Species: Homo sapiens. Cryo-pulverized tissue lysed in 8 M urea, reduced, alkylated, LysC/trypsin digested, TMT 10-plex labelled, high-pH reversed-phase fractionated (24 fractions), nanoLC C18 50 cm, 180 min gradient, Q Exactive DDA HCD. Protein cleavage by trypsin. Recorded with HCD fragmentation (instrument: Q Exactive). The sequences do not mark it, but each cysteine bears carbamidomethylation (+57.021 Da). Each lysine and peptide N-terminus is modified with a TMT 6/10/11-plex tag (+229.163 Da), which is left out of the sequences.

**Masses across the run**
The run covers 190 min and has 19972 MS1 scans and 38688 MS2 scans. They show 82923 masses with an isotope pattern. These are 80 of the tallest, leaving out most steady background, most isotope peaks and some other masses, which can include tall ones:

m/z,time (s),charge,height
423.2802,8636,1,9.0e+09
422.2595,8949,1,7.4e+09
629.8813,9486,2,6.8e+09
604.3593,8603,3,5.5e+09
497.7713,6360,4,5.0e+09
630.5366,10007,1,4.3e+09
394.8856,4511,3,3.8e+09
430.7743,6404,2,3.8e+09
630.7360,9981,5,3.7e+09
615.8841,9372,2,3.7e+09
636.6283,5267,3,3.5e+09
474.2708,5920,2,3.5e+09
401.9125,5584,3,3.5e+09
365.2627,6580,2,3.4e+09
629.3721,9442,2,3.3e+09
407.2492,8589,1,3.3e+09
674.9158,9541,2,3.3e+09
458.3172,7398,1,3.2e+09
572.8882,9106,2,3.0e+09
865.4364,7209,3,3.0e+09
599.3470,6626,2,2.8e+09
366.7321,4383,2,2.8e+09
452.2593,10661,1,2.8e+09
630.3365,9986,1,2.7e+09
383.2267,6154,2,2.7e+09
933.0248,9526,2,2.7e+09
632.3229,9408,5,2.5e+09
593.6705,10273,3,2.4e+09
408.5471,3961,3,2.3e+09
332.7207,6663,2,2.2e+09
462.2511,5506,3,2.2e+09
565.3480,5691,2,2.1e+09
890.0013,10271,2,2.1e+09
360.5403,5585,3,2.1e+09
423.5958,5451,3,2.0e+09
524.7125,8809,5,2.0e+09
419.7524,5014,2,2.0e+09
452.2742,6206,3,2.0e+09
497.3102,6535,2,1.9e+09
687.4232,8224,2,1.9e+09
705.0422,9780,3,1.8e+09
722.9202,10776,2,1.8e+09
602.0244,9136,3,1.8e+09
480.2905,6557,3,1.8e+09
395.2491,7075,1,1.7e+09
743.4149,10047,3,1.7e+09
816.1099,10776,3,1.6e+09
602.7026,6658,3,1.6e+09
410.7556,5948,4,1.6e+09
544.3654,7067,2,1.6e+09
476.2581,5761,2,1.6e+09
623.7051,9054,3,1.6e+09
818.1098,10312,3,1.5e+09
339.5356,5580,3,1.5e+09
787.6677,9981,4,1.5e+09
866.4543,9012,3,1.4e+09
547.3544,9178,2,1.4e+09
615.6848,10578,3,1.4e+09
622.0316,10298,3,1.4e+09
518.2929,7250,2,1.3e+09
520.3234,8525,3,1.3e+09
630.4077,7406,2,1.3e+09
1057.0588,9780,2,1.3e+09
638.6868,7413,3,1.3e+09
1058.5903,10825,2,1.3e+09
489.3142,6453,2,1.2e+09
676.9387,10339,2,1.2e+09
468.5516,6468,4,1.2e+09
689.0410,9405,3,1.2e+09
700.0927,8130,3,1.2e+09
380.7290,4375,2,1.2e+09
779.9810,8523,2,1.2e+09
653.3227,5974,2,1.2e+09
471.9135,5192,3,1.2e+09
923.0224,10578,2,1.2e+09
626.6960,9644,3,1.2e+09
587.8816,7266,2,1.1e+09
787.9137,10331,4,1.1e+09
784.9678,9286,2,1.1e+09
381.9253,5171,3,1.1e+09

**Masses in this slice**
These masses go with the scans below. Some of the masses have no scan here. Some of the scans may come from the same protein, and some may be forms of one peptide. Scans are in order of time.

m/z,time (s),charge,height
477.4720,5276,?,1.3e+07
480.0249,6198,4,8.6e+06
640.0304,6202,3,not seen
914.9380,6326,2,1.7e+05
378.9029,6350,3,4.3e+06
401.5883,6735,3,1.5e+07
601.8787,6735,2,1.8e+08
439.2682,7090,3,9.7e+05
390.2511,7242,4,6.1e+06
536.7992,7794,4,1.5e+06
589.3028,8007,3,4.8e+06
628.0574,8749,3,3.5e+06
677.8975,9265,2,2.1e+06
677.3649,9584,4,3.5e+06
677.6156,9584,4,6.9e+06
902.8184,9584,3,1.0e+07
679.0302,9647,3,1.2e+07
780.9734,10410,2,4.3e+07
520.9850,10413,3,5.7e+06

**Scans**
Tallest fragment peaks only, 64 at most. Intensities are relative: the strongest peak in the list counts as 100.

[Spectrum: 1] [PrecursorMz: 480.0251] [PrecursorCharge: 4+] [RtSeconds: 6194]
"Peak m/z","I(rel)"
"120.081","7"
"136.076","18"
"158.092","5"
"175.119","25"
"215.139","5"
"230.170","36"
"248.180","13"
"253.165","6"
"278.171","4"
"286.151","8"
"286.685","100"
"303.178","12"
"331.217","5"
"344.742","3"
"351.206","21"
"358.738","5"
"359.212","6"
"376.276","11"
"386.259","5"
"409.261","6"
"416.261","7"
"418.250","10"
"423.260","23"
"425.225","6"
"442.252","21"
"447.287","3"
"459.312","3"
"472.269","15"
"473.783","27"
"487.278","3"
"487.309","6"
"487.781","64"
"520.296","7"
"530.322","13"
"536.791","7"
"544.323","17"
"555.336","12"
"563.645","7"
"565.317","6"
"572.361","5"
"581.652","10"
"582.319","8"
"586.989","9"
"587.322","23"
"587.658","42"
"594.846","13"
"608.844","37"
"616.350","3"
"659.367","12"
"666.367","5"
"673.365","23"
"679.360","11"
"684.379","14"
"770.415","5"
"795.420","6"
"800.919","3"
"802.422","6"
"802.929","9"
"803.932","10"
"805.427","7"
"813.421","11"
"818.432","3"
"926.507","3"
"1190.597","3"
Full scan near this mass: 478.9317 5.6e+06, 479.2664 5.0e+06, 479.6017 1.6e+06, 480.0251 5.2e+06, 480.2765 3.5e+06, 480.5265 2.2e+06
Interpretation: EKEELEEIRQR, probability 99%
Source protein: RNA-binding protein 25 (RBM25, P49756)
Assigned peaks: 158.092 y1-NH3+, 175.119 y1+, 230.170 intact tag, 278.171 y4-NH3++, 286.151 y2-NH3+, 286.685 y4++, 303.178 y2+, 331.217 a1+, 351.206 y5++, 358.738 b2++, 359.212 b1+, 423.260 b3++, 442.252 y3-NH3+, 459.312 KE-CO internal, 472.269 y7++, 487.309 KE internal, 487.781 b4++, 520.296 y10+++, 536.791 y8++, 544.323 b5++, 555.336 y4-NH3+, 572.361 y4+, 608.844 b6++, 616.350 KEE internal, 673.365 b7++, 684.379 y5-NH3+, 813.421 y6-NH3+, 926.507 y7-NH3+

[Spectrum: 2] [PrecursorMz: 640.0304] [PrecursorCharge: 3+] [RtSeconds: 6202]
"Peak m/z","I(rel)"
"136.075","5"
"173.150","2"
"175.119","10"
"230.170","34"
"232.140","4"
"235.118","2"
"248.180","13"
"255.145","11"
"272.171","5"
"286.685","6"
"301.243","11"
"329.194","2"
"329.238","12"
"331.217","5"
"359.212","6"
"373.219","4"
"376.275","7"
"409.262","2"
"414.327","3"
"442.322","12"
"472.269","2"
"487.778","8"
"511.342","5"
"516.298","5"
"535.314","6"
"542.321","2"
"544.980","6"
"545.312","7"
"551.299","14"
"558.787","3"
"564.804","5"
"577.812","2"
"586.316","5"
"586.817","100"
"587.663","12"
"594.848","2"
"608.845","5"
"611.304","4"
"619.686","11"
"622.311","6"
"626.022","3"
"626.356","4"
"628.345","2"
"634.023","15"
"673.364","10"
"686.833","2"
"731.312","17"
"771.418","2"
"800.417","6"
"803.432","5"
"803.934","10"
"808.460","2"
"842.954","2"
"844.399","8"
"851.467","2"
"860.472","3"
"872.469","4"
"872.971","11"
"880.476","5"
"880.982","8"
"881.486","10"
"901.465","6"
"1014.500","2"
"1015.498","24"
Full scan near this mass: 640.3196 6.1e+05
Interpretation: EKEELEEIRQR picked at isotope +1, probability 40%
Source protein: RNA-binding protein 25 (RBM25, P49756), if the peptide is right
Assigned peaks: 175.119 y1+, 230.170 intact tag, 286.685 y4++, 331.217 a1+, 359.212 b1+, 472.269 y7++, 487.778 b4++, 535.314 b5-H2O++, 608.845 b6++, 634.023 p-NH3+++, 673.364 b7++

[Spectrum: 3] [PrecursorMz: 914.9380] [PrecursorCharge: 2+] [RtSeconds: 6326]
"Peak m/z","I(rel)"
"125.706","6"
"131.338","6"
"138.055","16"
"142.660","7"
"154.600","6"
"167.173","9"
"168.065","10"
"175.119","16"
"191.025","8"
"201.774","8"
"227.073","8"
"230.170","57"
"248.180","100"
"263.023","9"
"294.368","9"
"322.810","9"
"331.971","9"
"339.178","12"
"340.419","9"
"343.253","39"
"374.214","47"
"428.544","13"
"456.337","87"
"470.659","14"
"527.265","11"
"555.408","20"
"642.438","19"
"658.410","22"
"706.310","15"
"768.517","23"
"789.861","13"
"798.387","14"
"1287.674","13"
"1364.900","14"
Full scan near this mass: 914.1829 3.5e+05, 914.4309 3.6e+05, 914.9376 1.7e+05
Interpretation: unassigned

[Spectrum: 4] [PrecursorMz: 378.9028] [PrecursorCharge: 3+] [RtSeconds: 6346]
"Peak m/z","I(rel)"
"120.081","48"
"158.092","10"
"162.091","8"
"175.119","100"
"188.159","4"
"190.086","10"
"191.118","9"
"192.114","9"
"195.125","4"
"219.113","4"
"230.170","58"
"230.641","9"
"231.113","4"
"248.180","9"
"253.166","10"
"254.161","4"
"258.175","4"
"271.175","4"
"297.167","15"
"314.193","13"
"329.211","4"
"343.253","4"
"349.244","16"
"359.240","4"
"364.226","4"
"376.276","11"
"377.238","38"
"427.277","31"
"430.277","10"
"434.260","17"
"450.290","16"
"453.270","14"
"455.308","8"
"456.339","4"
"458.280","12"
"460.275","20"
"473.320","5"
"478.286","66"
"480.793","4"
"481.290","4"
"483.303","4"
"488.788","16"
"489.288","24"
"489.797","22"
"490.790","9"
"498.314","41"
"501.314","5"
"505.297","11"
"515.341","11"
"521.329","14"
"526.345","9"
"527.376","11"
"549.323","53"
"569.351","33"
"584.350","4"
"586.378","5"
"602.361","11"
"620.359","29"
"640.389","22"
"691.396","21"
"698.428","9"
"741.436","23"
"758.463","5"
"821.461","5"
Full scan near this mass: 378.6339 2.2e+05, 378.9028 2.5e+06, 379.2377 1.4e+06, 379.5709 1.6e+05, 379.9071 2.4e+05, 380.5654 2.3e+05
Interpretation: FTAAALRR, probability 99%
Source protein: N-acetyllactosaminide beta-1,3-N-acetylglucosaminyltransferase 3 (B3GNT3, Q9Y2A9)
Assigned peaks: 120.081 immonium F, 158.092 y1-NH3+, 175.119 y1+, 230.170 intact tag, 258.175 y4++, 314.193 y2-NH3+, 329.211 y6++, 349.244 a1+, 377.238 b1+, 427.277 y3-NH3+, 450.290 a2+, 460.275 b2-H2O+, 478.286 b2+, 480.793 b7++, 498.314 y4-NH3+, 515.341 y4+, 521.329 a3+, 549.323 b3+, 569.351 y5-NH3+, 586.378 y5+, 620.359 b4+, 640.389 y6-NH3+, 691.396 b5+, 741.436 y7-NH3+, 758.463 y7+

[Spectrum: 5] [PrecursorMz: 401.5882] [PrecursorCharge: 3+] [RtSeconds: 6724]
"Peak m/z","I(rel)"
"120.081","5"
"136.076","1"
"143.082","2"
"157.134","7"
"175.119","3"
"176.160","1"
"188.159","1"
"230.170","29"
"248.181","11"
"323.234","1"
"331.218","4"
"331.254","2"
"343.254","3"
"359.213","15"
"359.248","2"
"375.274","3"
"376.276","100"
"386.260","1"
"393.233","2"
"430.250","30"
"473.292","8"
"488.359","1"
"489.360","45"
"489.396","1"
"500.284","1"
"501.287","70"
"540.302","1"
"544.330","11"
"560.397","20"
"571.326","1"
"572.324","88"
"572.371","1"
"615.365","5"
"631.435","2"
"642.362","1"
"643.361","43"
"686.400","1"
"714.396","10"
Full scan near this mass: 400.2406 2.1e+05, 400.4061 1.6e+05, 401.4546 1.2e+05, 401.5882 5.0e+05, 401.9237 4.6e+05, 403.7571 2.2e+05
Interpretation: EAAAAALK, probability 99%
Source protein: NAD(P)H dehydrogenase [quinone] 1 (NQO1, P15559)
Assigned peaks: 143.082 AA internal, 230.170 intact tag, 331.218 a1+, 359.213 b1+, 359.248 y1-NH3+, 376.276 y1+, 430.250 b2+, 473.292 a3+, 489.360 y2+, 501.287 b3+, 544.330 a4+, 560.397 y3+, 572.324 b4+, 615.365 a5+, 631.435 y4+, 643.361 b5+, 686.400 a6+, 714.396 b6+

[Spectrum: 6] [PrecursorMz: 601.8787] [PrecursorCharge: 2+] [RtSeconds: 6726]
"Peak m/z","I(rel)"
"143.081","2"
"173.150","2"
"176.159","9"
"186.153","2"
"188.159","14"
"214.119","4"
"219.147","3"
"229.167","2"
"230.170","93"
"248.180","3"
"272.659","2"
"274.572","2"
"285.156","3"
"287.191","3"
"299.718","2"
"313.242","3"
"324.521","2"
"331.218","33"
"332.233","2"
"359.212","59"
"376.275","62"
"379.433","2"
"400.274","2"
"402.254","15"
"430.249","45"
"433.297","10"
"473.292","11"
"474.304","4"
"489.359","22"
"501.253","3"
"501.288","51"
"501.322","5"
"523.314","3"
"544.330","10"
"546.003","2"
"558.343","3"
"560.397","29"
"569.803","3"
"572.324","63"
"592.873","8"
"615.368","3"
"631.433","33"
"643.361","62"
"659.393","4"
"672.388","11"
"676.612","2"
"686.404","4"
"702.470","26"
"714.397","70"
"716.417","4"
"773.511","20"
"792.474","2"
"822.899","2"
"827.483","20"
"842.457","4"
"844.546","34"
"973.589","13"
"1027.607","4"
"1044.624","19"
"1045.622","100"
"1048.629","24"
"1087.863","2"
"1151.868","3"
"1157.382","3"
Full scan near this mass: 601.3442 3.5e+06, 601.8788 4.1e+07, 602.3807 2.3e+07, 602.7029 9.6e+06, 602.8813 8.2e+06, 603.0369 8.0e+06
Same neutral mass as scan 5, in a different charge state and at about the same time. Recurring here: scan 5's b3+, b4+, b5+, b6+, y1+, y2+, y3+ and y4+.
Interpretation: EAAAAALK, probability 99%
Source protein: NAD(P)H dehydrogenase [quinone] 1 (NQO1, P15559)
Assigned peaks: 143.081 AA internal, 214.119 AAA internal, 230.170 intact tag, 285.156 AAAA internal, 331.218 a1+, 359.212 b1+, 376.275 y1+, 402.254 a2+, 430.249 b2+, 473.292 a3+, 489.359 y2+, 501.288 b3+, 544.330 a4+, 560.397 y3+, 572.324 b4+, 592.873 p-H2O++, 615.368 a5+, 631.433 y4+, 643.361 b5+, 686.404 a6+, 702.470 y5+, 714.397 b6+, 773.511 y6+, 827.483 b7+, 844.546 y7+

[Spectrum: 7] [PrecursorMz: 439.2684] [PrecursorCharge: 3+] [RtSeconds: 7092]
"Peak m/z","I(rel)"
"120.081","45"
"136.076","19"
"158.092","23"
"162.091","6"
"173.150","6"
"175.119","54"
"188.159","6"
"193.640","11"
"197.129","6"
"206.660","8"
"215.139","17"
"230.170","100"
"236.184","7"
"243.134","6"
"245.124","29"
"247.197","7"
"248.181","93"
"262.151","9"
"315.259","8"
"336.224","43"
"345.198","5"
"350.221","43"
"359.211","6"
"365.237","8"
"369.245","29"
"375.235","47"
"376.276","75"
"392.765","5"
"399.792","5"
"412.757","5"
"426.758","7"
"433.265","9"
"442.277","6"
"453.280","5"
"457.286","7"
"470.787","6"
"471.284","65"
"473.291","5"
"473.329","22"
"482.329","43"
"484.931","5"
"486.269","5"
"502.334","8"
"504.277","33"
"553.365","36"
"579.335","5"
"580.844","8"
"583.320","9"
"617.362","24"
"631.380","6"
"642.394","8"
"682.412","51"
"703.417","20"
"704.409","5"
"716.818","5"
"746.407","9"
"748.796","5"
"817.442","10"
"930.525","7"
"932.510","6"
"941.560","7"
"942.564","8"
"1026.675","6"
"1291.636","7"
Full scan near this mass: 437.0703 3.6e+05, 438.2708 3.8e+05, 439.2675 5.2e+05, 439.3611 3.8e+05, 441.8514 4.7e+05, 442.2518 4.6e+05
Interpretation: RLAELELSR, probability 99%
Source protein: Centrosome-associated protein 350 (CEP350, Q5VT06)
Assigned peaks: 158.092 y1-NH3+, 175.119 y1+, 193.640 b1++, 215.139 EL-CO internal, 230.170 intact tag, 243.134 EL internal, 245.124 y2-NH3+, 262.151 y2+, 350.221 b4++, 375.235 y3+, 433.265 p-H2O+++, 471.284 b6++, 482.329 b2-NH3+, 486.269 y4-H2O+, 504.277 y4+, 553.365 b3-NH3+, 617.362 y5+, 682.412 b4-NH3+, 746.407 y6+, 817.442 y7+, 930.525 y8+, 941.560 b6+, 942.564 b6+ isotope

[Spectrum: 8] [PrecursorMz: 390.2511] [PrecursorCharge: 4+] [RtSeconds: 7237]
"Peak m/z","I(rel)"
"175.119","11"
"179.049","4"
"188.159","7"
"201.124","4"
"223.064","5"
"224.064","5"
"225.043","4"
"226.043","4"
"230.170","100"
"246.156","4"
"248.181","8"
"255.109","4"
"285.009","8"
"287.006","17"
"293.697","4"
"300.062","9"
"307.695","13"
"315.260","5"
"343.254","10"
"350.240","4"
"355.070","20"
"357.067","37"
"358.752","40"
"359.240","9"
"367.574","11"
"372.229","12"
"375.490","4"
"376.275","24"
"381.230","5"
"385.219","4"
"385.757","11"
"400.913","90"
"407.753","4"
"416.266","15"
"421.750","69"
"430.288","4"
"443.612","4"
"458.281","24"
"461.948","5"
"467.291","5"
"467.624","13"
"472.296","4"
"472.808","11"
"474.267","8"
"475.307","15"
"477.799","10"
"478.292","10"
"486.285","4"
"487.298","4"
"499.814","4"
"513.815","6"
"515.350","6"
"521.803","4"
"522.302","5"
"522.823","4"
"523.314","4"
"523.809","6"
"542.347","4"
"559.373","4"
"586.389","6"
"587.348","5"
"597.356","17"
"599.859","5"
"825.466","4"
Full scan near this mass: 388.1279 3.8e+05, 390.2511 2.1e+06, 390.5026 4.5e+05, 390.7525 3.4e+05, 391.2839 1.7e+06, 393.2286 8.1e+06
Interpretation: LDRLDLARK, probability 99%
Source protein: Coatomer subunit epsilon (COPE, O14579)
Assigned peaks: 230.170 intact tag, 293.697 y3-NH3++, 307.695 b3++, 315.260 a1+, 343.254 b1+, 350.240 y4-NH3++, 358.752 y4++, 367.574 y7+++, 376.275 y1+, 385.219 DRL internal, 407.753 y5-NH3++, 416.266 y5++, 421.750 b5++, 430.288 a2+, 458.281 b2+, 472.808 y6++, 478.292 b6++, 513.815 b7++, 515.350 y2-NH3+, 542.347 y7-NH3++, 586.389 a3+, 597.356 b3-NH3+, 599.859 y8-NH3++, 825.466 b5-NH3+

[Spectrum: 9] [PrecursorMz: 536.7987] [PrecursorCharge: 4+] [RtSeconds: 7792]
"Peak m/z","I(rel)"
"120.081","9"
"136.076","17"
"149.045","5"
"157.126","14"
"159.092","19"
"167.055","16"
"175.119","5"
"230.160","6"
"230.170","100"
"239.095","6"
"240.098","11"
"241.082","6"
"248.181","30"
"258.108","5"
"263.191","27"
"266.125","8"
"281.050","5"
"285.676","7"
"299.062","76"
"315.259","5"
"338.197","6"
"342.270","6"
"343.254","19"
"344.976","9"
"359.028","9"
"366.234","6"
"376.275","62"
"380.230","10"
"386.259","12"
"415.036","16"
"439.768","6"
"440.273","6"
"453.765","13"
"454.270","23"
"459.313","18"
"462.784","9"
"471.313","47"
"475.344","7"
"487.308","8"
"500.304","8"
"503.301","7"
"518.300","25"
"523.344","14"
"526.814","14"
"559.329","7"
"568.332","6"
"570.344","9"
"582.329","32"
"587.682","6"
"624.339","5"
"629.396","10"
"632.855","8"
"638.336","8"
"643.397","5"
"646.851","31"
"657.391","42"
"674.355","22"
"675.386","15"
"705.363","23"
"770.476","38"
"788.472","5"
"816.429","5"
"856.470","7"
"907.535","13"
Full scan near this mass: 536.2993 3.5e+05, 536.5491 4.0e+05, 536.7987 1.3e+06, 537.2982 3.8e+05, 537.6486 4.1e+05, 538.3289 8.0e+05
Interpretation: LQWLHQQELSEM[+15.9949]K, probability 90%
Source protein: MYND-type zinc finger-containing chromatin reader ZMYND8 (ZMYND8, Q9ULU4)
Assigned peaks: 159.092 immonium W, 230.170 intact tag, 315.259 a1+, 343.254 b1+, 376.275 y1+, 454.270 b5++, 459.313 y2-CH4SO+, 471.313 b2+, 518.300 b6++, 582.329 b7++, 629.396 a3+, 638.336 b8-NH3++, 646.851 b8++, 657.391 b3+, 675.386 y4-CH4SO+, 770.476 b4+, 788.472 y5-CH4SO+, 907.535 b5+

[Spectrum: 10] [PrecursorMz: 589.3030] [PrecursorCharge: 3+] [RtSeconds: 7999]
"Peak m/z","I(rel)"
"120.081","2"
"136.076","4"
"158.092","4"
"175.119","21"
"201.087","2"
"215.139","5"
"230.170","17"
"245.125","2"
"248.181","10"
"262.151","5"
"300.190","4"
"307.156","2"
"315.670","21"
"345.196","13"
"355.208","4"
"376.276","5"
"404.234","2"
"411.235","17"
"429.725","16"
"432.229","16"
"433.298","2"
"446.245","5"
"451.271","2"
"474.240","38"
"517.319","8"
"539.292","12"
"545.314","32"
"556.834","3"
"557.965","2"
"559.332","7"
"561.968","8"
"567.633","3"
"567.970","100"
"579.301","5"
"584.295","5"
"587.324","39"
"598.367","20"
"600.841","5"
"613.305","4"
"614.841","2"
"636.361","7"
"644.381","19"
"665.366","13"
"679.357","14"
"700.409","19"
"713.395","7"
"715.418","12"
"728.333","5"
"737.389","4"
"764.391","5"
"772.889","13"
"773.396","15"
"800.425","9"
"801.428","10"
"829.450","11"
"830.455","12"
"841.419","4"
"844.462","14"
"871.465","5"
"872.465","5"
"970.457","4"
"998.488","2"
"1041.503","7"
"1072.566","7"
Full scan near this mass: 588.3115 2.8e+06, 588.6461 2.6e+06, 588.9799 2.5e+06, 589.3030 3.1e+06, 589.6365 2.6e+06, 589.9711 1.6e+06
Interpretation: DSIVAELDREM[+15.9949]SR, probability 99%
Source protein: Coatomer subunit epsilon (COPE, O14579)
Assigned peaks: 158.092 y1-NH3+, 175.119 y1+, 230.170 intact tag, 245.125 y2-NH3+, 262.151 y2+, 300.190 SIV internal, 345.196 b1+, 404.234 a2+, 432.229 b2+, 517.319 a3+, 545.314 b3+, 567.970 p-CH4SO+++, 614.841 b9++, 644.381 b4+, 679.357 b10++, 715.418 b5+, 844.462 b6+, 1072.566 b8+

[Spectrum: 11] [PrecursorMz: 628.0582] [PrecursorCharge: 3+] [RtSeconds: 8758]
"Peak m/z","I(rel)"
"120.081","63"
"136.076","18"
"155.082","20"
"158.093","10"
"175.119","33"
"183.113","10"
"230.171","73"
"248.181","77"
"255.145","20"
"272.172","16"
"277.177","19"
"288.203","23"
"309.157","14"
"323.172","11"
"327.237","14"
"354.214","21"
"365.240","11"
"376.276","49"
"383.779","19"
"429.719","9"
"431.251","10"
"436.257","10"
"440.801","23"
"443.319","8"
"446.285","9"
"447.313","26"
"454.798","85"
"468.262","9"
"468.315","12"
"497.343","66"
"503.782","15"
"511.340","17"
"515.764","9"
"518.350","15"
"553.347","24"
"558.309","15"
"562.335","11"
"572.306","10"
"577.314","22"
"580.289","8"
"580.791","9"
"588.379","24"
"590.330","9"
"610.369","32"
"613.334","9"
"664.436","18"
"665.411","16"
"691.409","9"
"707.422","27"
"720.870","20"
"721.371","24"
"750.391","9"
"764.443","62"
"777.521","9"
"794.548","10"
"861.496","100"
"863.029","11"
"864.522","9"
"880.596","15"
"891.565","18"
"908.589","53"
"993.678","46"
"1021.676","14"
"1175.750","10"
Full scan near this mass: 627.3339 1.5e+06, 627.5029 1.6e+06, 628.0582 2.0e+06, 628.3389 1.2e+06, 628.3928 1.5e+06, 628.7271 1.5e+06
Interpretation: VRPVLNLPGPGPALPR, probability 99%
Source protein: Uncharacterized protein MISP3 (MISP3, Q96FF7)
Assigned peaks: 155.082 PG internal, 158.093 y1-NH3+, 175.119 y1+, 230.171 intact tag, 255.145 y2-NH3+, 272.172 y2+, 277.177 y5++, 309.157 PGPG internal, 323.172 PGPA internal, 354.214 y7++, 431.251 y9++, 436.257 PGPAL internal, 446.285 b6-NH3++, 454.798 b6++, 468.315 b2-NH3+, 511.340 b7++, 553.347 y5+, 588.379 b9++, 610.369 y6+, 664.436 b4-NH3+, 665.411 b11++, 707.422 y7+, 764.443 y8+, 777.521 b5-NH3+, 794.548 b5+, 861.496 y9+, 880.596 a6+, 891.565 b6-NH3+, 908.589 b6+, 993.678 a7+, 1021.676 b7+, 1175.750 b9+

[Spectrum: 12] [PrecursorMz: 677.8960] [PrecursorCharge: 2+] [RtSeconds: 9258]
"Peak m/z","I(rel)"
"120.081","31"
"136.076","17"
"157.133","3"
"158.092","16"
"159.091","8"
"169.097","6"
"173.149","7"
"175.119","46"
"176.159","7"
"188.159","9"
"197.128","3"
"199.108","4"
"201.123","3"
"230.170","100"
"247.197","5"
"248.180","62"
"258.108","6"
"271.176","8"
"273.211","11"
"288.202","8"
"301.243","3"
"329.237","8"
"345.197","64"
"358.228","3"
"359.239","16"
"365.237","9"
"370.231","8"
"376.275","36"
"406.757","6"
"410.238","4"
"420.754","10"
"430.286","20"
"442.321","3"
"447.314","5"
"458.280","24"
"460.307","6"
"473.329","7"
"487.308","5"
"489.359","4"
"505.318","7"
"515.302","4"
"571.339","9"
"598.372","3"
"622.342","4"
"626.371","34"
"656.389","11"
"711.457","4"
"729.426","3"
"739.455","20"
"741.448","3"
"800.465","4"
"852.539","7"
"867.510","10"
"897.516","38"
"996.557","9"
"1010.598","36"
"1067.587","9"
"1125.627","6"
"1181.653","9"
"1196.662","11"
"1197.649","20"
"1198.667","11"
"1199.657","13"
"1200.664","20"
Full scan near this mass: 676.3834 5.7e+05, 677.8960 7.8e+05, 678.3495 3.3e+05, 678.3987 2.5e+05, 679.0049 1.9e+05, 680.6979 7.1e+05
Interpretation: DLPALQEALR, probability 99%
Source protein: V-type proton ATPase 116 kDa subunit a 3 (TCIRG1, Q13488)
Assigned peaks: 158.092 y1-NH3+, 169.097 PA internal, 175.119 y1+, 230.170 intact tag, 258.108 QE internal, 271.176 y2-NH3+, 288.202 y2+, 345.197 b1+, 359.239 y3+, 410.238 PALQ internal, 430.286 a2+, 458.280 b2+, 598.372 a4+, 626.371 b4+, 711.457 a5+, 729.426 y6+, 739.455 b5+, 800.465 y7+, 867.510 b6+, 897.516 y8+, 996.557 b7+, 1010.598 y9+, 1067.587 b8+

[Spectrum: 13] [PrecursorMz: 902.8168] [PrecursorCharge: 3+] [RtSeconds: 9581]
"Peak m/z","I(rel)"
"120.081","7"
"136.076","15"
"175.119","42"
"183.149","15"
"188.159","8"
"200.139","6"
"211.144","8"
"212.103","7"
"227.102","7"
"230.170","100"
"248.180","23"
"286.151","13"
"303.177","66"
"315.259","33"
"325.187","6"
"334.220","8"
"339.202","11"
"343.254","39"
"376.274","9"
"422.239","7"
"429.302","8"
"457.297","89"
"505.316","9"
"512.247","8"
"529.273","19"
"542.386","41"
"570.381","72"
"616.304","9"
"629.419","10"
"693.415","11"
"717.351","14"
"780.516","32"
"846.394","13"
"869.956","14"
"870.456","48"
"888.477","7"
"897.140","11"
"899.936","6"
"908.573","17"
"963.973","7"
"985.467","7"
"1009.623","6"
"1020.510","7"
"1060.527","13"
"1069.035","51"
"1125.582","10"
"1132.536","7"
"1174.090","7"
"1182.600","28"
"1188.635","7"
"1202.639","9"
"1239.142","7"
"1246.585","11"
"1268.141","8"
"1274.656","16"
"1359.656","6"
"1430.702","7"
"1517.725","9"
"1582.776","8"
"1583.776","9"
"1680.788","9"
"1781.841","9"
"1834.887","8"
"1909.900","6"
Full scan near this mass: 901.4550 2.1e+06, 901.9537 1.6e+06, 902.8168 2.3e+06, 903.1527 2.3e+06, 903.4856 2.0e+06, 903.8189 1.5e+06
Interpretation: INLPIQTYSALNFRETSPEQR, probability 99%
Source protein: Desmin (DES, P17661)
Assigned peaks: 120.081 immonium F, 136.076 immonium Y, 175.119 y1+, 183.149 LP-CO internal, 211.144 LP internal, 227.102 PE internal, 230.170 intact tag, 286.151 y2-NH3+, 303.177 y2+, 315.259 a1+, 325.187 NLP internal, 339.202 PIQ internal, 343.254 b1+, 429.302 a2+, 457.297 b2+, 512.247 y4-NH3+, 529.273 y4+, 542.386 a3+, 570.381 b3+, 616.304 y5+, 717.351 y6+, 780.516 b5+, 846.394 y7+, 897.140 p-NH3+++, 899.936 y15++, 908.573 b6+, 963.973 y16++, 985.467 y8-NH3+, 1009.623 b7+, 1020.510 y17++, 1060.527 y18-NH3++, 1069.035 y18++, 1125.582 y19++, 1132.536 y9-NH3+, 1174.090 y20-NH3++, 1182.600 y20++, 1202.639 b19++, 1246.585 y10-NH3+, 1359.656 y11-NH3+, 1430.702 y12-NH3+, 1517.725 y13-NH3+, 1680.788 y14-NH3+, 1781.841 y15-NH3+, 1909.900 y16-NH3+

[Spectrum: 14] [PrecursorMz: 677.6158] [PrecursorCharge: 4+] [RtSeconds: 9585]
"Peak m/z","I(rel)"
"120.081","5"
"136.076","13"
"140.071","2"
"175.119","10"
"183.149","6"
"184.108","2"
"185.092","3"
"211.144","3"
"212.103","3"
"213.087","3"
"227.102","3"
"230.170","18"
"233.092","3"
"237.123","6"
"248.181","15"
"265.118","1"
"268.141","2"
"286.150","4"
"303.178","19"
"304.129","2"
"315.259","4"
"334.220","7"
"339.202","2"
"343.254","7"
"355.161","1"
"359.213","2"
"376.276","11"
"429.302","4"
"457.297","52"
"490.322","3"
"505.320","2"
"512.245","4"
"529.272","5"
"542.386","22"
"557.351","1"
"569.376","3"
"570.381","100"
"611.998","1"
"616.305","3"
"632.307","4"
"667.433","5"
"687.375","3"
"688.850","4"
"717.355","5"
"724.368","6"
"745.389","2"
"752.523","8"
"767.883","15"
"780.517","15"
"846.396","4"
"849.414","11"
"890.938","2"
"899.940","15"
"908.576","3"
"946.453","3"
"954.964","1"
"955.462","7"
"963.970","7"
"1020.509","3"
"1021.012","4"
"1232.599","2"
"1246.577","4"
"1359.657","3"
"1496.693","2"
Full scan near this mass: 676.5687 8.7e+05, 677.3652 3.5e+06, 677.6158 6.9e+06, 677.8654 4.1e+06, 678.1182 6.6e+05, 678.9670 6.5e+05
Interpretation: INLPIQTYSALNFRETSPEQR picked at isotope +1, probability 99%
Source protein: Desmin (DES, P17661)
Assigned peaks: 120.081 immonium F, 136.076 immonium Y, 175.119 y1+, 183.149 LP-CO internal, 185.092 SP internal, 211.144 LP internal, 227.102 PE internal, 230.170 intact tag, 237.123 TY-CO internal, 265.118 TY internal, 286.150 y2-NH3+, 303.178 y2+, 315.259 a1+, 339.202 PIQ internal, 343.254 b1+, 355.161 PEQ internal, 429.302 a2+, 457.297 b2+, 512.245 y4-NH3+, 529.272 y4+, 542.386 a3+, 570.381 b3+, 616.305 y5+, 632.307 y10++, 667.433 b4+, 688.850 y11++, 717.355 y6+, 724.368 y12++, 752.523 a5+, 767.883 y13++, 780.517 b5+, 846.396 y7+, 849.414 y14++, 890.938 y15-H2O++, 899.940 y15++, 908.576 b6+, 954.964 y16-H2O++, 955.462 y16-NH3++, 963.970 y16++, 1020.509 y17++, 1021.012 y17++ isotope, 1246.577 y10-NH3+, 1359.657 y11-NH3+

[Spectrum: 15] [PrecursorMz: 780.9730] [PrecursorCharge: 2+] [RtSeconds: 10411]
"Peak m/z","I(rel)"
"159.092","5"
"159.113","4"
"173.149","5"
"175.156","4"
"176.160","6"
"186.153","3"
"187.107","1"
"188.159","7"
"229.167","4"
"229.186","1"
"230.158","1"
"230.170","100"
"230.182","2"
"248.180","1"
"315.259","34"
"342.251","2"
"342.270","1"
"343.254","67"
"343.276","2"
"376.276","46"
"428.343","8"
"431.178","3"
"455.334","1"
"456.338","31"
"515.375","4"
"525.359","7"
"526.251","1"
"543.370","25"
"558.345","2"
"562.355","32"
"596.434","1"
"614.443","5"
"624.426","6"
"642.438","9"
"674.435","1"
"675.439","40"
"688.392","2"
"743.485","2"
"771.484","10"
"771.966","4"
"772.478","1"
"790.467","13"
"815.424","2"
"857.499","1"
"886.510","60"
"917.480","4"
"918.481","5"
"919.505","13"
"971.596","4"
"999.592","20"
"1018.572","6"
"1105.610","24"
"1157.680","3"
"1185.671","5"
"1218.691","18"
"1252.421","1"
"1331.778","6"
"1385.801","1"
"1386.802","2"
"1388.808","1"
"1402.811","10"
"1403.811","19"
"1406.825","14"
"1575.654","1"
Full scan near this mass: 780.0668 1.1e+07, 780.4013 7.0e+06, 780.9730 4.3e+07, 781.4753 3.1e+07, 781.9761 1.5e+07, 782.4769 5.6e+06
Interpretation: LISVEDLWK, probability 99%
Source protein: Stromal interaction molecule 1 (STIM1, Q13586)
Assigned peaks: 159.092 immonium W, 159.113 SV-CO internal, 187.107 SV internal, 230.170 intact tag, 315.259 a1+, 343.254 b1+, 376.276 y1+, 428.343 a2+, 431.178 SVED internal, 456.338 b2+, 515.375 a3+, 525.359 b3-H2O+, 543.370 b3+, 562.355 y2+, 614.443 a4+, 624.426 b4-H2O+, 642.438 b4+, 675.439 y3+, 743.485 a5+, 771.484 b5+, 771.966 p-H2O++, 790.467 y4+, 886.510 b6+, 919.505 y5+, 971.596 a7+, 999.592 b7+, 1018.572 y6+, 1105.610 y7+, 1157.680 a8+, 1185.671 b8+, 1218.691 y8+

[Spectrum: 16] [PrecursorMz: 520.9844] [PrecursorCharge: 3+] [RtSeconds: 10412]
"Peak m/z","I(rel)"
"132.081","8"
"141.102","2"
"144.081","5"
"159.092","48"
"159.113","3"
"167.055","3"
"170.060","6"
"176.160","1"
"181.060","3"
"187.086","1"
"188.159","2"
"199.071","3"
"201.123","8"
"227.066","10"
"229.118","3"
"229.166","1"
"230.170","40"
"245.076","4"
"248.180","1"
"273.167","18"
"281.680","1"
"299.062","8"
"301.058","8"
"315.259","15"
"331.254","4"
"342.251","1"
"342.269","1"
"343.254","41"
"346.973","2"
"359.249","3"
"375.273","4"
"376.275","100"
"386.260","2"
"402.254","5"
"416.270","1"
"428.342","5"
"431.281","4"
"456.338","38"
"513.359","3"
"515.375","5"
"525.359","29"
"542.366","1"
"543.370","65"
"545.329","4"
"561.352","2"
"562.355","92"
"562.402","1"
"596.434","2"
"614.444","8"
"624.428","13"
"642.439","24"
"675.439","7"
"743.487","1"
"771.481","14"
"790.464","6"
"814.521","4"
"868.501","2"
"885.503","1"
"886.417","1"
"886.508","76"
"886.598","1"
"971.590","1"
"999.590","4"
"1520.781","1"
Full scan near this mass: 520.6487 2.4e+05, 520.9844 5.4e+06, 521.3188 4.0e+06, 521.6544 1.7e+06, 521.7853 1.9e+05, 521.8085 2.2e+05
The same neutral mass as scan 15, in a different charge state and at about the same time. Shared peaks include scan 15's b4+, b5+, b6+, b7+, y1+, y2+, y3+ and y4+.
Interpretation: LISVEDLWK, probability 99%
Source protein: Stromal interaction molecule 1 (STIM1, Q13586)
Assigned peaks: 159.092 immonium W, 201.123 IS internal, 227.066 ED-H2O internal, 229.118 VE internal, 230.170 intact tag, 245.076 ED internal, 273.167 y2-NH3++, 281.680 y2++, 315.259 a1+, 343.254 b1+, 359.249 y1-NH3+, 376.275 y1+, 428.342 a2+, 456.338 b2+, 515.375 a3+, 525.359 b3-H2O+, 543.370 b3+, 545.329 y2-NH3+, 562.355 y2+, 614.444 a4+, 624.428 b4-H2O+, 642.439 b4+, 675.439 y3+, 743.487 a5+, 771.481 b5+, 790.464 y4+, 868.501 b6-H2O+, 886.508 b6+, 999.590 b7+

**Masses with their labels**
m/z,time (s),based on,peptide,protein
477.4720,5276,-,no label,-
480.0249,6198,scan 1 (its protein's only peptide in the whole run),EKEELEEIRQR,RBM25 (rests on one peptide)
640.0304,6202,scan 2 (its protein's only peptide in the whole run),EKEELEEIRQR picked at isotope +1 (only a guess),"RBM25, if the peptide is right (rests on one peptide)"
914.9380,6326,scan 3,no label,-
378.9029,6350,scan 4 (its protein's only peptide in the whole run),FTAAALRR,B3GNT3 (rests on one peptide)
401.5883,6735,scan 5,EAAAAALK,NQO1
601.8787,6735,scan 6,EAAAAALK,NQO1
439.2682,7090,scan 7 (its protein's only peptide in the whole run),RLAELELSR,CEP350 (rests on one peptide)
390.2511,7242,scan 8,LDRLDLARK,COPE
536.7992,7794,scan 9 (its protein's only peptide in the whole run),LQWLHQQELSEM[+15.9949]K,ZMYND8 (rests on one peptide)
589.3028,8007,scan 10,DSIVAELDREM[+15.9949]SR,COPE
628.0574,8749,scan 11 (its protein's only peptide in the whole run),VRPVLNLPGPGPALPR,MISP3 (rests on one peptide)
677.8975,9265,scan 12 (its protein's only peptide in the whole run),DLPALQEALR,TCIRG1 (rests on one peptide)
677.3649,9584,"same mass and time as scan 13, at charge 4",INLPIQTYSALNFRETSPEQR,DES
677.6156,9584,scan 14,INLPIQTYSALNFRETSPEQR picked at isotope +1,DES
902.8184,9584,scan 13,INLPIQTYSALNFRETSPEQR,DES
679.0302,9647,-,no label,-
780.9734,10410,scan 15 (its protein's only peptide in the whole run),LISVEDLWK,STIM1 (rests on one peptide)
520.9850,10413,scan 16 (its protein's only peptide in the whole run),LISVEDLWK,STIM1 (rests on one peptide)

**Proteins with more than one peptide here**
- Scans 8 and 10: 2 peptides of Coatomer subunit epsilon (COPE, O14579). These scans cover residues 98-110 and 159-167 of its 308 residues.